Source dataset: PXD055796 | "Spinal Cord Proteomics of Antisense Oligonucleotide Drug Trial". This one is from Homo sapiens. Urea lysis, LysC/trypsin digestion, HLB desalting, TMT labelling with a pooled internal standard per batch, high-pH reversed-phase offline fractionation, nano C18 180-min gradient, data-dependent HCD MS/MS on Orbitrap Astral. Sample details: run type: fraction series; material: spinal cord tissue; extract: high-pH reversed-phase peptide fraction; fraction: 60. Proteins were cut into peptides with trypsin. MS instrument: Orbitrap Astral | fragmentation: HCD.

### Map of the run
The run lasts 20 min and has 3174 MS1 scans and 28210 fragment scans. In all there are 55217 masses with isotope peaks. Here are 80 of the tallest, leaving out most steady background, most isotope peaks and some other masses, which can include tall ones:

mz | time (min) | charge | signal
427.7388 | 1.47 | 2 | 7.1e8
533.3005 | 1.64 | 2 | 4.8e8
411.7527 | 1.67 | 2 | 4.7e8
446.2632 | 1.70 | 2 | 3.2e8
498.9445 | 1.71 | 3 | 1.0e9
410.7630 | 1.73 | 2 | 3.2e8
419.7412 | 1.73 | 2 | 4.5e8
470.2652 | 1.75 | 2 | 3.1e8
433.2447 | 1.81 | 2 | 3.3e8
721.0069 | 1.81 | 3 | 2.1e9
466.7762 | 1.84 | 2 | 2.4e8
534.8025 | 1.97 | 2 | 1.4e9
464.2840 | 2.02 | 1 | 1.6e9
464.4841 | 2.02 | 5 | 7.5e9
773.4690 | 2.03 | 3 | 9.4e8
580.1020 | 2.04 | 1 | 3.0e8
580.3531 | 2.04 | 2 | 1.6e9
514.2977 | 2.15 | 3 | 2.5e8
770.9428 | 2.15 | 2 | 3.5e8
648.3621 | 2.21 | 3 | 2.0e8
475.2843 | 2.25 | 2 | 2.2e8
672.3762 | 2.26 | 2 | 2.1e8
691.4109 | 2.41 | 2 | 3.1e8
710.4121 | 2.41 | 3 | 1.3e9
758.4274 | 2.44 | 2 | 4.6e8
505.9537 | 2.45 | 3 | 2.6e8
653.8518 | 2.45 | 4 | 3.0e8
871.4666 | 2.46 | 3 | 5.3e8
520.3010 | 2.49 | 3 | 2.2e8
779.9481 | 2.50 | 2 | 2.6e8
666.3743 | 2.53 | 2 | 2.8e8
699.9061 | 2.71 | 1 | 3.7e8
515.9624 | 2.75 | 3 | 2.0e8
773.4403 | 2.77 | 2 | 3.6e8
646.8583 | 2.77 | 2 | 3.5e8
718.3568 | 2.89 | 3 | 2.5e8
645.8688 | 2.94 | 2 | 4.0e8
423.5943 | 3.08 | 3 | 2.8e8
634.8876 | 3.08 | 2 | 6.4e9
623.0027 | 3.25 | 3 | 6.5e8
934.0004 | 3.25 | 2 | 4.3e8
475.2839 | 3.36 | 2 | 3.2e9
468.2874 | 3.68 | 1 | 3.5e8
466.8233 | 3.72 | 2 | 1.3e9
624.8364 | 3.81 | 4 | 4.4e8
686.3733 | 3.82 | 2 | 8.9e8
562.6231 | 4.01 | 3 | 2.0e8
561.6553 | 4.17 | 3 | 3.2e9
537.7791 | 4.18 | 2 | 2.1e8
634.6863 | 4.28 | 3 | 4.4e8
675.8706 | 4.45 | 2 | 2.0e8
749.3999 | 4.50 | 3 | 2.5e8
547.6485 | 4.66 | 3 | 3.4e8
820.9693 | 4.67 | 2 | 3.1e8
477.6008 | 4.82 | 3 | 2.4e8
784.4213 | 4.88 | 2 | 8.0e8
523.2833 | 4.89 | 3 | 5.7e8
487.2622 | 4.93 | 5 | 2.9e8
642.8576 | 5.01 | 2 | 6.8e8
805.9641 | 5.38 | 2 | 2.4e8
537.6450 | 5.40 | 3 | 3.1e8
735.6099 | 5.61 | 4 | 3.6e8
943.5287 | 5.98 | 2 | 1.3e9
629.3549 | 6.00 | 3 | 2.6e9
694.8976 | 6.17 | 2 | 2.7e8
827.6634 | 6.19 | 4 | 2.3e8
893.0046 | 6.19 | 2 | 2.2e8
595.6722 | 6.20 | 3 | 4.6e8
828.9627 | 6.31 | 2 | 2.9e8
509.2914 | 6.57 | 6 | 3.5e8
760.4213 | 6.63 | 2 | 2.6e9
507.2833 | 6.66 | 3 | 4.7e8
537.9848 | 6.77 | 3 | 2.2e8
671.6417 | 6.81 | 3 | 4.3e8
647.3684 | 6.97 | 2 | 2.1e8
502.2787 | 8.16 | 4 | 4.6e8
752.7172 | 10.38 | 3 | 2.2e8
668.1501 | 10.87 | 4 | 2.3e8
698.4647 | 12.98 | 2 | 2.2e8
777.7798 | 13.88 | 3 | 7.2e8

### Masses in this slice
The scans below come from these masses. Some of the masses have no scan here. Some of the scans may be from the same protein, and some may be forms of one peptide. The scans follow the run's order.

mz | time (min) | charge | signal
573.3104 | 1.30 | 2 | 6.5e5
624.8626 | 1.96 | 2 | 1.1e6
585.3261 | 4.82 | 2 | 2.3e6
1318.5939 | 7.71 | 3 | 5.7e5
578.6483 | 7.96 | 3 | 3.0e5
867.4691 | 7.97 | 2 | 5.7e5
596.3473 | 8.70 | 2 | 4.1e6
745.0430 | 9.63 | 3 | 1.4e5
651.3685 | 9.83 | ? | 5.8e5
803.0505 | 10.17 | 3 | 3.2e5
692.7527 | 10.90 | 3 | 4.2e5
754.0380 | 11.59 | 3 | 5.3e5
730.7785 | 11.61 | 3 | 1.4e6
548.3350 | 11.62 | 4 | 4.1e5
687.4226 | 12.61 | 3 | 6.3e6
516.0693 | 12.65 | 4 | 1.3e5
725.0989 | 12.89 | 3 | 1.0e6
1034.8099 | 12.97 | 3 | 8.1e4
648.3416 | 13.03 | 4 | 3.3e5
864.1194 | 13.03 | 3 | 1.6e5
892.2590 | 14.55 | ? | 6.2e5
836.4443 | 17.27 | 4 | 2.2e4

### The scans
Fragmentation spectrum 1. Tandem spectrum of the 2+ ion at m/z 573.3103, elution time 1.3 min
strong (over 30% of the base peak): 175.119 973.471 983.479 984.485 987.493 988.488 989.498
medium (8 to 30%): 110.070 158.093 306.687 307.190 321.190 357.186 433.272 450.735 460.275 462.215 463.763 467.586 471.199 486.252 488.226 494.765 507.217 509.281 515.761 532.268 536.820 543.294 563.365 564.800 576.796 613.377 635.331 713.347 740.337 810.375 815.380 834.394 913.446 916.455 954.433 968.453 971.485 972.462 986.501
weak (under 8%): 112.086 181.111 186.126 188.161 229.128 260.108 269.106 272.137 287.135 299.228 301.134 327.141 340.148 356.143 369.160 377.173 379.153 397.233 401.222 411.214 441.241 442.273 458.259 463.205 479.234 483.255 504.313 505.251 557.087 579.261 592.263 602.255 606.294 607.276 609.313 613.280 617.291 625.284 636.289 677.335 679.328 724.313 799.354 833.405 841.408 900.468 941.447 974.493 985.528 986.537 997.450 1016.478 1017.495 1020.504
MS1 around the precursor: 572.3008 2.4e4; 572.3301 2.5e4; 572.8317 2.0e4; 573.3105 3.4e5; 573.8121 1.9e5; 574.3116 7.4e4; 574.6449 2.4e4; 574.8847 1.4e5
Putative peptide: [TMTpro]-QAHMQAR (90%)
Source protein: Dipeptidyl peptidase 3 (DPP3, Q9NY33)
Assigned peaks: 110.070: H immonium, 112.086: R-NH3 immonium, 158.093: y1-NH3, 175.119: y1, 229.128: y2-NH3, 357.186: y6++, 433.272: b1, 450.735: b5++, 486.252: b6++, 488.226: y4-NH3, 504.313: b2, 505.251: y4, 564.800: precursor-NH3++, 613.377: a3, 625.284: y5-NH3, 713.347: y6, 900.468: b5

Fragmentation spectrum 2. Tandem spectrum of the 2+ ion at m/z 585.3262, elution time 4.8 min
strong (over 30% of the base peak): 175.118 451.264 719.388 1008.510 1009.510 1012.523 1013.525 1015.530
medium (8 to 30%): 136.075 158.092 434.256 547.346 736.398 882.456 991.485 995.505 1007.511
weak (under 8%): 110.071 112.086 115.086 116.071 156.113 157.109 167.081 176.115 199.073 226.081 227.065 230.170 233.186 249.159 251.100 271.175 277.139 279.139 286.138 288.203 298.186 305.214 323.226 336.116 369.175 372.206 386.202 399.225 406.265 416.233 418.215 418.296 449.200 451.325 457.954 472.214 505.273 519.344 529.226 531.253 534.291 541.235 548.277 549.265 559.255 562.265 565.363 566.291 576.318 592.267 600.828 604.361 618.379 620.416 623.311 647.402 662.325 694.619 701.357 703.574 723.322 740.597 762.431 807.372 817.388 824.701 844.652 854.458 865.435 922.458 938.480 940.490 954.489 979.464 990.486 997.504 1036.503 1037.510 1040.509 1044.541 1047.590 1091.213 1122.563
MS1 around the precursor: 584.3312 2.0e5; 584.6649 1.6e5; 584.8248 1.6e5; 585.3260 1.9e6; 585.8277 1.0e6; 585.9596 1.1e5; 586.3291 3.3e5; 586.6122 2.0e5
Putative peptide: [TMTpro]-EIGDYIR (99%)
Source protein: H/ACA ribonucleoprotein complex subunit DKC1 (DKC1, O60832)
Assigned peaks: 112.086: R-NH3 immonium, 136.075: Y immonium, 157.109: y1-H2O, 158.092: y1-NH3, 175.118: y1, 271.175: y2-NH3, 286.138: int. IGD, 288.203: y2, 305.214: cleaved tag, 336.116: int. GDY, 406.265: a1, 434.256: b1, 449.200: int. IGDY, 451.264: y3, 519.344: a2, 548.277: y4-H2O, 549.265: y4-NH3, 566.291: y4, 576.318: precursor-H2O++, 604.361: b3, 623.311: y5, 719.388: b4, 736.398: y6, 854.458: a5, 882.456: b5

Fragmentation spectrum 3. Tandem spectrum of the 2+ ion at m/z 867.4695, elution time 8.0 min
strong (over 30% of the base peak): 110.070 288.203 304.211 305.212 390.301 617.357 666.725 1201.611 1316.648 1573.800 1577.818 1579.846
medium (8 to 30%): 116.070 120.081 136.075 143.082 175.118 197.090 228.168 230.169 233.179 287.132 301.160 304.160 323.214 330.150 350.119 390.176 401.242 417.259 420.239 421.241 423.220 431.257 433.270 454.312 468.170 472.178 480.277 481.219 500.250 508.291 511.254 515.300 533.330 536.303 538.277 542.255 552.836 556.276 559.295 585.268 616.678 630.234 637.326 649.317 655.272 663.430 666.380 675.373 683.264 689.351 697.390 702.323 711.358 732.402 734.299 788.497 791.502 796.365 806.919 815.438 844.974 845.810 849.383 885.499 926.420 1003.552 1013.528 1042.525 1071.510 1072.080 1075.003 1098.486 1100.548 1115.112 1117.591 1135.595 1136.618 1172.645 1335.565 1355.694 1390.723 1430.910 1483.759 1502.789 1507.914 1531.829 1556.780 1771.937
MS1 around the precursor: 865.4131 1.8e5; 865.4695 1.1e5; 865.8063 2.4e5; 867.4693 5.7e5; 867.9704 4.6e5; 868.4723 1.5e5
Putative peptide: [TMTpro]-LDLQNNDISELR (99%)
Source protein: Biglycan (BGN, P21810)
Assigned peaks: 175.118: y1, 288.203: y2, 305.212: cleaved tag, 390.301: a1, 472.178: int. QNND, 533.330: b2, 617.357: y5, 732.402: y6, 1071.510: y9-NH3, 1100.548: b7-NH3, 1117.591: b7, 1201.611: y10, 1316.648: y11

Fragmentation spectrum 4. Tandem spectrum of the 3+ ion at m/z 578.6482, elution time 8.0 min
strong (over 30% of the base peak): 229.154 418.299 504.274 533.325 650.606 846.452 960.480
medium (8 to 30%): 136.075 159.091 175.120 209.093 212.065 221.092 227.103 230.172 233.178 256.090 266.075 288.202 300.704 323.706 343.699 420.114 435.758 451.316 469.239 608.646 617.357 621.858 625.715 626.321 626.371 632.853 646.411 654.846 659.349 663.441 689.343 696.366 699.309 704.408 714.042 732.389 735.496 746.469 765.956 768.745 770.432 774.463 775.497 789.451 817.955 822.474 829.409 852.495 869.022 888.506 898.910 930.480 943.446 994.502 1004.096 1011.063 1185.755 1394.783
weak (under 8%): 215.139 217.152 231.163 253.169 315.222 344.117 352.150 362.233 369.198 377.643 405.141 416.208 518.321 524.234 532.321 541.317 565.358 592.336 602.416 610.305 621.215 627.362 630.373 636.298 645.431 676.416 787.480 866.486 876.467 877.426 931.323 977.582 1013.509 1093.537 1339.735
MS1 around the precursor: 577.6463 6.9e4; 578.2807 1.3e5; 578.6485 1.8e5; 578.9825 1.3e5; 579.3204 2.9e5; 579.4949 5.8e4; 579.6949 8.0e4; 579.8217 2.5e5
Same neutral mass as scan 3, in a different charge state and at about the same time. The peaks in common include that scan's b2, y1, y2, y5 and y6.
Putative peptide: [TMTpro]-LDLQNNDISELR (99%)
Source protein: Biglycan (BGN, P21810)
Assigned peaks: 175.120: y1, 288.202: y2, 344.117: int. NND, 418.299: b1, 504.274: y4, 533.325: b2, 617.357: y5, 646.411: b3, 732.389: y6, 746.469: a4, 774.463: b4, 829.409: y7-NH3, 888.506: b5, 943.446: y8-NH3, 960.480: y8

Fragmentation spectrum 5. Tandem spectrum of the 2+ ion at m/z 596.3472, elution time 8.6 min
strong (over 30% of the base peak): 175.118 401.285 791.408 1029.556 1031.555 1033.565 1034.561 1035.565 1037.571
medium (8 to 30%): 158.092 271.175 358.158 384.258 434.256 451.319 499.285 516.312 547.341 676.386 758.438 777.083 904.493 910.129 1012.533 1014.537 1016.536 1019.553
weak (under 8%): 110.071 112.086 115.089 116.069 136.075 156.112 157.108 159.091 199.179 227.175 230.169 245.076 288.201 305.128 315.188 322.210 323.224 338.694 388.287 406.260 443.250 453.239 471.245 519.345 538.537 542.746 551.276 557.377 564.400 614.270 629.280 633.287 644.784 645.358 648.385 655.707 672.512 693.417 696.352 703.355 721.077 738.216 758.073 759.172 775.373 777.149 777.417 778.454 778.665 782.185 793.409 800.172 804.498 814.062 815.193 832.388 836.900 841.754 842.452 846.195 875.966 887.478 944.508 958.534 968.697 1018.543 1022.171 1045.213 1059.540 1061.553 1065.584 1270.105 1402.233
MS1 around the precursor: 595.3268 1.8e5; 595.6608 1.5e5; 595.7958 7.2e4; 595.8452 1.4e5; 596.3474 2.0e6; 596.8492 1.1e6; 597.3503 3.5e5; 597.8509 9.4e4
Putative peptide: [TMTpro]-ELEDLLR (60%); else [TMTpro]-EIEDLLR (35%)
Source protein: Biglycan (BGN, P21810) (or a close relative)
Assigned peaks (best match): 112.086: R-NH3 immonium, 157.108: y1-H2O, 158.092: y1-NH3, 175.118: y1, 199.179: int. LL-CO, 227.175: int. LL, 245.076: int. ED, 271.175: y2-NH3, 288.201: y2, 358.158: int. LED, 384.258: y3-NH3, 401.285: y3, 406.260: a1, 434.256: b1, 471.245: int. LEDL, 499.285: y4-NH3, 516.312: y4, 519.345: a2, 547.341: b2, 645.358: y5, 648.385: a3, 676.386: b3, 758.438: y6, 791.408: b4, 904.493: b5

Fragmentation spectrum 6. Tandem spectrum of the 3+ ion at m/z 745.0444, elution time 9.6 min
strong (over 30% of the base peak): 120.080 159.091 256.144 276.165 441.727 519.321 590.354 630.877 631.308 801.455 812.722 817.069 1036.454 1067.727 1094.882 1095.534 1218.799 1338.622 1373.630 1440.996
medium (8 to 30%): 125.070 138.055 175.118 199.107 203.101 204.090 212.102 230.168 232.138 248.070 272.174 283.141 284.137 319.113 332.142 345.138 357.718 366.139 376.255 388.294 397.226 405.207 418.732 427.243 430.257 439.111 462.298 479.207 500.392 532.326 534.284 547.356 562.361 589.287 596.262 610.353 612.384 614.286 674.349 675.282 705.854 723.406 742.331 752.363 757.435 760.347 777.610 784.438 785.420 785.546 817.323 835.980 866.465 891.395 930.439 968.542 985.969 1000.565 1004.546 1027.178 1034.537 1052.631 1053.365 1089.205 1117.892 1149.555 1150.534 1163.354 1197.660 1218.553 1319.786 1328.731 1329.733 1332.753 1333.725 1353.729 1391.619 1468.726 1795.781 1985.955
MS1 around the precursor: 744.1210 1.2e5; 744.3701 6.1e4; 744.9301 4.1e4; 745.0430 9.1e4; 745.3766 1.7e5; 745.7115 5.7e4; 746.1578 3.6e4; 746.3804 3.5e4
Putative peptide: [TMTpro]-R[Deamidated]GAPNPWLFEEPEETR (90%)
Source protein: Syntaxin-8 (STX8, Q9UNK0)
Assigned peaks: 120.080: F immonium, 159.091: W immonium, 175.118: y1, 276.165: y2, 283.141: int. APN, 405.207: y3, 462.298: b1, 519.321: b2, 534.284: b7-NH3++, 562.361: a3, 590.354: b3, 614.286: y5-NH3, 631.308: y5, 742.331: y6-H2O, 760.347: y6, 784.438: b5-NH3, 801.455: b5, 1036.454: y8, 1149.555: y9, 1197.660: b8

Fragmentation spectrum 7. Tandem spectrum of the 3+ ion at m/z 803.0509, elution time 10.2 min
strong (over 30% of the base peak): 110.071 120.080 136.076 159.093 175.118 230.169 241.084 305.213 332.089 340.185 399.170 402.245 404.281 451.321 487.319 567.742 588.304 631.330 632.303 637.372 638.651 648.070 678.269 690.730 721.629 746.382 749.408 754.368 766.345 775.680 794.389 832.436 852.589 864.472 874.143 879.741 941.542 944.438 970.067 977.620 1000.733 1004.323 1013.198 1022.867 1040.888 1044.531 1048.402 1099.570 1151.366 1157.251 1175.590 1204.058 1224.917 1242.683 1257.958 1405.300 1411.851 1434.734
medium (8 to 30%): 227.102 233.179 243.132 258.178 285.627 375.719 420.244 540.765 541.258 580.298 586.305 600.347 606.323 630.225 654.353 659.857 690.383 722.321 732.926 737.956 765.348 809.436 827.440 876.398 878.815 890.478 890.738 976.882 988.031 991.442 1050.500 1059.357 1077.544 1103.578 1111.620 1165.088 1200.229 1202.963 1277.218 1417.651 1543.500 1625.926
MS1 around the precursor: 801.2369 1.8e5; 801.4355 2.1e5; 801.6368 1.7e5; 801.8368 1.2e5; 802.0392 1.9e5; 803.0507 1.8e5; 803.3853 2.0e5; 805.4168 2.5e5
Putative peptide: [TMTpro]-DWC[Carbamidomethyl]PELEELHYQAAWR (90%)
Source protein: Serine-protein kinase ATM (ATM, Q13315)
Assigned peaks: 110.071: H immonium, 136.076: Y immonium, 159.093: W immonium, 175.118: y1, 305.213: cleaved tag, 420.244: b1, 588.304: b2-H2O, 606.323: b2, 631.330: y5, 766.345: b3, 794.389: y6, 944.438: b12-NH3++, 1044.531: y8

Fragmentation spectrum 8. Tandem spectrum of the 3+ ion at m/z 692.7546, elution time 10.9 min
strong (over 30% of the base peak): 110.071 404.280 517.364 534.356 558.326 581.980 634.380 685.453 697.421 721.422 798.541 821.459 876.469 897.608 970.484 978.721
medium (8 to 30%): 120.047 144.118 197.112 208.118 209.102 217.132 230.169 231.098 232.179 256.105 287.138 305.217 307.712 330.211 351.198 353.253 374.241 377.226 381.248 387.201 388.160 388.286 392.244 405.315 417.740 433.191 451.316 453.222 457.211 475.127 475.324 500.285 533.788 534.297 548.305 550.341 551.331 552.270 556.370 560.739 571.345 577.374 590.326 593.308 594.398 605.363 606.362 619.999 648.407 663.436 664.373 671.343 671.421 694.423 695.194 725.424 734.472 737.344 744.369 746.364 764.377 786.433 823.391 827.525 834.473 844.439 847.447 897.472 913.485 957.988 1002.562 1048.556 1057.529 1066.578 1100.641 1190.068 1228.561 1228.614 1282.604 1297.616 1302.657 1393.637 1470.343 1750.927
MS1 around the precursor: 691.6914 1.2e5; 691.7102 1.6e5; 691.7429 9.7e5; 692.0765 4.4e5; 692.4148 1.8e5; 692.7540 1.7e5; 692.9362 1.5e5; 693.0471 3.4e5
Putative peptide: [TMTpro]-VLPALVIPAHYM[Oxidation]K[TMTpro] (99%)
Source protein: Protein FAM171A1 (FAM171A1, Q5VUB5)
Assigned peaks: 110.071: H immonium, 381.248: int. PALV, 404.280: b1, 451.316: y1, 517.364: b2, 533.788: y6++, 534.356: y2-CH4SO, 558.326: y12+++, 590.326: y7++, 671.421: precursor-CH4SO+++, 685.453: b4, 697.421: y3-CH4SO, 798.541: b5, 834.473: y4-CH4SO, 897.608: b6, 1002.562: y6-CH4SO

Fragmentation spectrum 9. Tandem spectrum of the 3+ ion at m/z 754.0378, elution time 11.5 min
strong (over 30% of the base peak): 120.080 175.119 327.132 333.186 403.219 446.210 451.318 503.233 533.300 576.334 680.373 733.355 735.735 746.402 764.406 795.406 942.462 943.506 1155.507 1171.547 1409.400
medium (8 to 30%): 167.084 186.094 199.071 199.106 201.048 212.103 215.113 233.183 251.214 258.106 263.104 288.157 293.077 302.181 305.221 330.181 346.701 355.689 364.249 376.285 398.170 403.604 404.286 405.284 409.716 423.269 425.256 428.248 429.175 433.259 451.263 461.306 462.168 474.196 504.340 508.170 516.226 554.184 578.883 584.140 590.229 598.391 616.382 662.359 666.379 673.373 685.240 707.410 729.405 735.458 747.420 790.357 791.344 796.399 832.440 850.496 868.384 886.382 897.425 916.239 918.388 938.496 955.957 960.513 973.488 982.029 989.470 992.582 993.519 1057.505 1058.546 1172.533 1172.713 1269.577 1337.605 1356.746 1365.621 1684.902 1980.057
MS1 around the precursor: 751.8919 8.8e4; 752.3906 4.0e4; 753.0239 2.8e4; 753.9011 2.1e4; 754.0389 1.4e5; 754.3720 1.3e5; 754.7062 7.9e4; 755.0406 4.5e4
Putative peptide: [TMTpro]-VGDTSLDPNDFDFTVTGR (98%)
Source protein: Methyl-CpG-binding protein 2 (MECP2, P51608)
Assigned peaks: 120.080: F immonium, 175.119: y1, 215.113: y2-NH3, 327.132: int. DPN, 333.186: y3, 376.285: a1, 404.286: b1, 461.306: b2, 474.196: int. PNDF, 533.300: y5, 576.334: b3, 662.359: y6-H2O, 680.373: y6, 746.402: b5-H2O, 764.406: b5, 795.406: y7, 942.462: y8, 1057.505: y9, 1171.547: y10, 1365.621: y12-H2O

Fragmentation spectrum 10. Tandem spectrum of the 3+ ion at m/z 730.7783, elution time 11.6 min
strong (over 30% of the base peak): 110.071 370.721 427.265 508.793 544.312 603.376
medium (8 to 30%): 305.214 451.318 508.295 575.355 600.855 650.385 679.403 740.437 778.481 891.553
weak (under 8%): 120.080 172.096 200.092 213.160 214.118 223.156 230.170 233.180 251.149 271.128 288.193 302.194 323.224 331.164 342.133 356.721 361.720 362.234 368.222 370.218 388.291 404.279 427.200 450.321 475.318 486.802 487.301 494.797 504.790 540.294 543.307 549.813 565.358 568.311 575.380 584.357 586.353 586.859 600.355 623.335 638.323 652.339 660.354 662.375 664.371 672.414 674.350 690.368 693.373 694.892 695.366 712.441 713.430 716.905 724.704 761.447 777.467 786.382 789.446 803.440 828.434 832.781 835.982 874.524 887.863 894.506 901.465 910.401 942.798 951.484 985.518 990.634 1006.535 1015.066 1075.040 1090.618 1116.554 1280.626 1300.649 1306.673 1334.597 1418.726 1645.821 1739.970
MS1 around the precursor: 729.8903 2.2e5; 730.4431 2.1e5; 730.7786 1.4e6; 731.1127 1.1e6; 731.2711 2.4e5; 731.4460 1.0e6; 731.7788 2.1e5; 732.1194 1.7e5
Putative peptide: [TMTpro]-GLQHLYALVLVNNK[TMTpro] (99%)
Source protein: Biglycan (BGN, P21810)
Assigned peaks: 110.071: H immonium, 213.160: int. LV, 214.118: int. VN, 223.156: int. HL-CO, 251.149: int. HL, 305.214: cleaved tag, 361.720: b4-H2O++, 362.234: b1, 370.721: b4++, 427.265: b5++, 451.318: y1, 475.318: b2, 487.301: y6-NH3++, 508.793: b6++, 544.312: b7++, 565.358: y2, 575.380: a3, 586.353: b3-NH3, 600.855: b8++, 603.376: b3, 650.385: b9++, 662.375: y3-NH3, 679.403: y3, 712.441: a4, 740.437: b4, 761.447: y4-NH3, 778.481: y4, 874.524: y5-NH3, 891.553: y5, 990.634: y6

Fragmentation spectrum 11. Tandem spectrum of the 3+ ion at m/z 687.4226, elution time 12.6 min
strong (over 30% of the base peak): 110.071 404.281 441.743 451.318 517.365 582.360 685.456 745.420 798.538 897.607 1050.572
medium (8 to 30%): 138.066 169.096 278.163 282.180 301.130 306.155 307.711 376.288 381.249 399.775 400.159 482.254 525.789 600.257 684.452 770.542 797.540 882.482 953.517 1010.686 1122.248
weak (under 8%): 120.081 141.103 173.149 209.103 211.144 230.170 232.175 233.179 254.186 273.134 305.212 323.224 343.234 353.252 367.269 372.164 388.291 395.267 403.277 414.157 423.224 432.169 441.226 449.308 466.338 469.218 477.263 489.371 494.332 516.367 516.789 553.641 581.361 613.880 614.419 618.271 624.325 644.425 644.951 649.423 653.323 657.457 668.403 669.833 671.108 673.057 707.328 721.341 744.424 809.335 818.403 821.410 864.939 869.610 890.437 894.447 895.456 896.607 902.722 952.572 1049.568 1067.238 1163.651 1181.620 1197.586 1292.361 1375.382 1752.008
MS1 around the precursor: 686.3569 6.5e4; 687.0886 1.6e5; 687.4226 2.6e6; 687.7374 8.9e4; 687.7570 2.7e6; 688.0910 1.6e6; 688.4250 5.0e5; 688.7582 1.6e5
Against scan 8, the neutral mass is about 16.00 Da lighter. Shared peaks include scan 8's b1, b2, b4, b5, b6 and y1. Shifted by that mass, divided by the ion's charge: scan 8's y6++ to 525.789.
Putative peptide: [TMTpro]-VLPALVIPAHYMK[TMTpro] (99%)
Source protein: Protein FAM171A1 (FAM171A1, Q5VUB5)
Assigned peaks: 110.071: H immonium, 141.103: int. PA-CO, 169.096: int. PA, 209.103: int. AH, 211.144: int. LP, 273.134: int. HY-CO, 282.180: int. LPA, 301.130: int. HY, 305.212: cleaved tag, 306.155: int. PAH, 372.164: int. AHY, 376.288: a1, 381.249: int. PALV, 395.267: int. LPAL, 404.281: b1, 432.169: int. HYM, 441.743: y4++, 451.318: y1, 469.218: int. PAHY, 477.263: y5++, 489.371: a2, 494.332: int. PALVI, 517.365: b2, 525.789: y6++, 582.360: y2, 600.257: int. PAHYM, 614.419: b3, 649.423: b10-H2O++, 657.457: a4, 685.456: b4, 745.420: y3, 770.542: a5, 798.538: b5, 869.610: a6, 882.482: y4, 897.607: b6, 953.517: y5, 1010.686: b7, 1050.572: y6, 1163.651: y7

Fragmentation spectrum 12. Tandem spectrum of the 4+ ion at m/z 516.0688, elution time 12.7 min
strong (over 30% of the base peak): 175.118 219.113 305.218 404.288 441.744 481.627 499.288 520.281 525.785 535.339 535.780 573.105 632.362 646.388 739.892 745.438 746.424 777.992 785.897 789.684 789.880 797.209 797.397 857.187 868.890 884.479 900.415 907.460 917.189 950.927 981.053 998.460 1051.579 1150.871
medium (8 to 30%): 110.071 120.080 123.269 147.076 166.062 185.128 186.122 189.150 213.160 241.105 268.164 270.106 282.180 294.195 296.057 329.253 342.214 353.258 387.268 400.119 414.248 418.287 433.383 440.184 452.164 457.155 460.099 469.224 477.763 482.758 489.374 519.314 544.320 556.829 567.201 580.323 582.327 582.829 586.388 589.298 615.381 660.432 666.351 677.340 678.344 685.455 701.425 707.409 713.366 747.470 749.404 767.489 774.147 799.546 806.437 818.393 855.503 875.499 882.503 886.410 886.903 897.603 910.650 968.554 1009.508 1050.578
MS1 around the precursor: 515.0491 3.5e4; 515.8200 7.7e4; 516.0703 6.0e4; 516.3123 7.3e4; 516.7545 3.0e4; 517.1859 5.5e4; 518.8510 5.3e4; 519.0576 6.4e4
Putative peptide: unknown

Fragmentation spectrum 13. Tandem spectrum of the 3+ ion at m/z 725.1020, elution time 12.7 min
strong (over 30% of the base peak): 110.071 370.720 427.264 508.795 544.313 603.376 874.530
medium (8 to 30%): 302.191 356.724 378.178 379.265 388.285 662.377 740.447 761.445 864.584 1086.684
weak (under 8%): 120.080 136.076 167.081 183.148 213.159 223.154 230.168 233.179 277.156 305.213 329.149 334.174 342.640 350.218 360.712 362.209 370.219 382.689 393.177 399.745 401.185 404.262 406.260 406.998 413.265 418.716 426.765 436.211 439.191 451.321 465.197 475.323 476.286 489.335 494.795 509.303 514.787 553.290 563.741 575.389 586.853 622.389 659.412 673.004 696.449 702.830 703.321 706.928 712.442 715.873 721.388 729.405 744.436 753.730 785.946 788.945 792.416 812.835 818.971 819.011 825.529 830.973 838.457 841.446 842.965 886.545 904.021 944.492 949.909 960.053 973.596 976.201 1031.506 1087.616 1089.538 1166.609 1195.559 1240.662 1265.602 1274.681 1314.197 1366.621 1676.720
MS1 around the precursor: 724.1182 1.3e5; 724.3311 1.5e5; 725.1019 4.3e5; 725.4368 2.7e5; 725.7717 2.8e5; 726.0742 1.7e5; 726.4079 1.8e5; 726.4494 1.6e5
Putative peptide: [TMTpro]-GLQHLYALVLVN[Ammonia-loss]NK[TMTpro] (35%); else [TMTpro]-GLQHLYALVLVNN[Ammonia-loss]K[TMTpro] (35%)
Source protein: Biglycan (BGN, P21810), if the peptide is right
Assigned peaks (best match): 110.071: H immonium, 136.076: Y immonium, 213.159: int. LV, 277.156: int. LY, 305.213: cleaved tag, 362.209: b4-NH3++, 370.720: b4++, 427.264: b5++, 451.321: y1, 475.323: b2, 508.795: b6++, 544.313: b7++, 603.376: b3, 662.377: y3, 706.928: b10++, 761.445: y4, 874.530: y5, 973.596: y6, 1086.684: y7, 1087.616: b7

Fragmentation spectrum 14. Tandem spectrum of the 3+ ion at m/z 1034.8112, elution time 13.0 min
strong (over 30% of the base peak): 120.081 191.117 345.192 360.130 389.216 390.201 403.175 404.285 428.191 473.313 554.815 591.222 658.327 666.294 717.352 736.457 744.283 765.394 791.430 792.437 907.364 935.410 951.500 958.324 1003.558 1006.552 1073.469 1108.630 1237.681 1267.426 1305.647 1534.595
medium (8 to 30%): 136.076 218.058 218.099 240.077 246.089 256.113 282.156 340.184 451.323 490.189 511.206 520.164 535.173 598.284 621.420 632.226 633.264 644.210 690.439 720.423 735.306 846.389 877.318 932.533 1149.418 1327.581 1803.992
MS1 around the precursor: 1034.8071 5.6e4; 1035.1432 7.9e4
Putative peptide: NMNC[Carbamidomethyl]IEMGGNPLENSGFEPGAFDGLK[TMTpro] (90%)
Source protein: Biglycan (BGN, P21810)
Assigned peaks: 120.081: F immonium, 218.099: a2, 246.089: b2, 340.184: int. PLE, 360.130: b3, 451.323: y1, 520.164: b4, 554.815: y8++, 598.284: int. PLENSG, 621.420: y3, 736.457: y4, 744.283: b6-H2O, 1108.630: y8, 1237.681: y9

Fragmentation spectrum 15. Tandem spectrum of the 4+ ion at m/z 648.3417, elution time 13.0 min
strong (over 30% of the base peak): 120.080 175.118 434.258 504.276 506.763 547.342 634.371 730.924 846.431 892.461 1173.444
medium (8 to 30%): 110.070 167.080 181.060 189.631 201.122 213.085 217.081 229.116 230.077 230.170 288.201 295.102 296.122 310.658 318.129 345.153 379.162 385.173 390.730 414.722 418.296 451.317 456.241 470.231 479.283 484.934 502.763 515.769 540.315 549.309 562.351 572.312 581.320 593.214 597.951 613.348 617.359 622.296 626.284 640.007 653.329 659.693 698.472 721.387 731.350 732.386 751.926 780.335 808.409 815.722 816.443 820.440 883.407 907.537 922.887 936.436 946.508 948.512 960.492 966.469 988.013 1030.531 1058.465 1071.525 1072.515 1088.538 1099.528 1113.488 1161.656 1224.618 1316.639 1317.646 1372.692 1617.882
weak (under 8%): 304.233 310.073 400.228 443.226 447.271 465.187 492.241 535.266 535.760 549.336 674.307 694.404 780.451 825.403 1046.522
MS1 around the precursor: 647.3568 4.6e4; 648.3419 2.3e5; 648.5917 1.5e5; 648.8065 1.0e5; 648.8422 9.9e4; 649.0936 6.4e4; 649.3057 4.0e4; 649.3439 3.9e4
Against scan 3, the neutral mass is about 856.41 Da heavier. The peaks in common include that scan's y1, y2, y5, y6 and y11.
Putative peptide: [TMTpro]-EISPDTTLLDLQNNDISELR (99%)
Source protein: Biglycan (BGN, P21810)
Assigned peaks: 175.118: y1, 288.201: y2, 318.129: int. DTT, 434.258: b1, 470.231: int. LQNN, 504.276: y4, 535.760: y9-H2O++, 547.342: b2, 617.359: y5, 634.371: b3, 732.386: y6, 846.431: y7, 1030.531: b7-H2O, 1088.538: y9, 1316.639: y11

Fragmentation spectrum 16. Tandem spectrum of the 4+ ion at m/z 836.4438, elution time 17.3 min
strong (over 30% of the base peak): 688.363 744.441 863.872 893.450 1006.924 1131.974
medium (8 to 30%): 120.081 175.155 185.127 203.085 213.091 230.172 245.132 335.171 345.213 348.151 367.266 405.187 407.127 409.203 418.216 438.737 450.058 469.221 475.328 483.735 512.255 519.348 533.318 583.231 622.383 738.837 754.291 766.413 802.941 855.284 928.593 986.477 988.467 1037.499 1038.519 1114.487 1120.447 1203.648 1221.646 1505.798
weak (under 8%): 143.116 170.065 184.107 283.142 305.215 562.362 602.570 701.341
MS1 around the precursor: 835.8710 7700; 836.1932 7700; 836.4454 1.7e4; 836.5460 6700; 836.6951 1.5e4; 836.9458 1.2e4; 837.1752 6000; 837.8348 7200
Putative peptide: [TMTpro]-GEAIC[Carbamidomethyl]MAIALMTTAVISTC[Carbamidomethyl]DHGIVAK[TMTpro] with an M+1 precursor (60%)
Source protein: H/ACA ribonucleoprotein complex subunit DKC1 (DKC1, O60832), if the peptide is right
Assigned peaks: 305.215: cleaved tag, 928.593: y6, 1037.499: b7, 1203.648: y8, 1221.646: b9

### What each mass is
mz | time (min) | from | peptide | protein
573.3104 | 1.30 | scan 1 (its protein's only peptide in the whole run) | [TMTpro]-QAHMQAR | DPP3 (rests on one peptide)
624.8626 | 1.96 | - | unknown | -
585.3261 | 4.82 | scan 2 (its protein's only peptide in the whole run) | [TMTpro]-EIGDYIR | DKC1 (rests on one peptide)
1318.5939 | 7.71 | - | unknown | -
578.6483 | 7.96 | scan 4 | [TMTpro]-LDLQNNDISELR | BGN
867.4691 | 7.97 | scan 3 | [TMTpro]-LDLQNNDISELR | BGN
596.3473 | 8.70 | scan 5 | [TMTpro]-ELEDLLR (I or L uncertain) | BGN (or a close relative)
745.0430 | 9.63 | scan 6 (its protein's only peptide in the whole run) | [TMTpro]-R[Deamidated]GAPNPWLFEEPEETR | STX8 (rests on one peptide)
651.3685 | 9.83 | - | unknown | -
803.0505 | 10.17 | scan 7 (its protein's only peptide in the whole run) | [TMTpro]-DWC[Carbamidomethyl]PELEELHYQAAWR | ATM (rests on one peptide)
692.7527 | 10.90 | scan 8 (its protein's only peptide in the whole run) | [TMTpro]-VLPALVIPAHYM[Oxidation]K[TMTpro] | FAM171A1 (rests on one peptide)
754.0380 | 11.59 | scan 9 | [TMTpro]-VGDTSLDPNDFDFTVTGR | MECP2
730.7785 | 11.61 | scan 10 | [TMTpro]-GLQHLYALVLVNNK[TMTpro] | BGN
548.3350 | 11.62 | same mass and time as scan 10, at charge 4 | [TMTpro]-GLQHLYALVLVNNK[TMTpro] | BGN
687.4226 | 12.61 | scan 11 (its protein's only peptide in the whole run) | [TMTpro]-VLPALVIPAHYMK[TMTpro] | FAM171A1 (rests on one peptide)
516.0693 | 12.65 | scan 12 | unknown | -
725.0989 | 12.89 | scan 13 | [TMTpro]-GLQHLYALVLVN[Ammonia-loss]NK[TMTpro] (only a guess) | BGN, if the peptide is right
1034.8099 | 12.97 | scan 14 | NMNC[Carbamidomethyl]IEMGGNPLENSGFEPGAFDGLK[TMTpro] | BGN
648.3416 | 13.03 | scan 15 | [TMTpro]-EISPDTTLLDLQNNDISELR | BGN
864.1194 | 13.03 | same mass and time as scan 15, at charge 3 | [TMTpro]-EISPDTTLLDLQNNDISELR | BGN
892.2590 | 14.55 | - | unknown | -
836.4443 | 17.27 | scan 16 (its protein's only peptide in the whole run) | [TMTpro]-GEAIC[Carbamidomethyl]MAIALMTTAVISTC[Carbamidomethyl]DHGIVAK[TMTpro] with an M+1 precursor (uncertain) | DKC1, if the peptide is right (rests on one peptide)

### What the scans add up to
- Scans 3, 4, 5, 10, 14 and 15: 5 peptides of Biglycan (BGN, P21810). These scans cover residues 87-106, 112-125, 184-209 and 245-251 of its 368 residues. 1 of the peptides could also come from a close relative. Scan 13 may belong here too.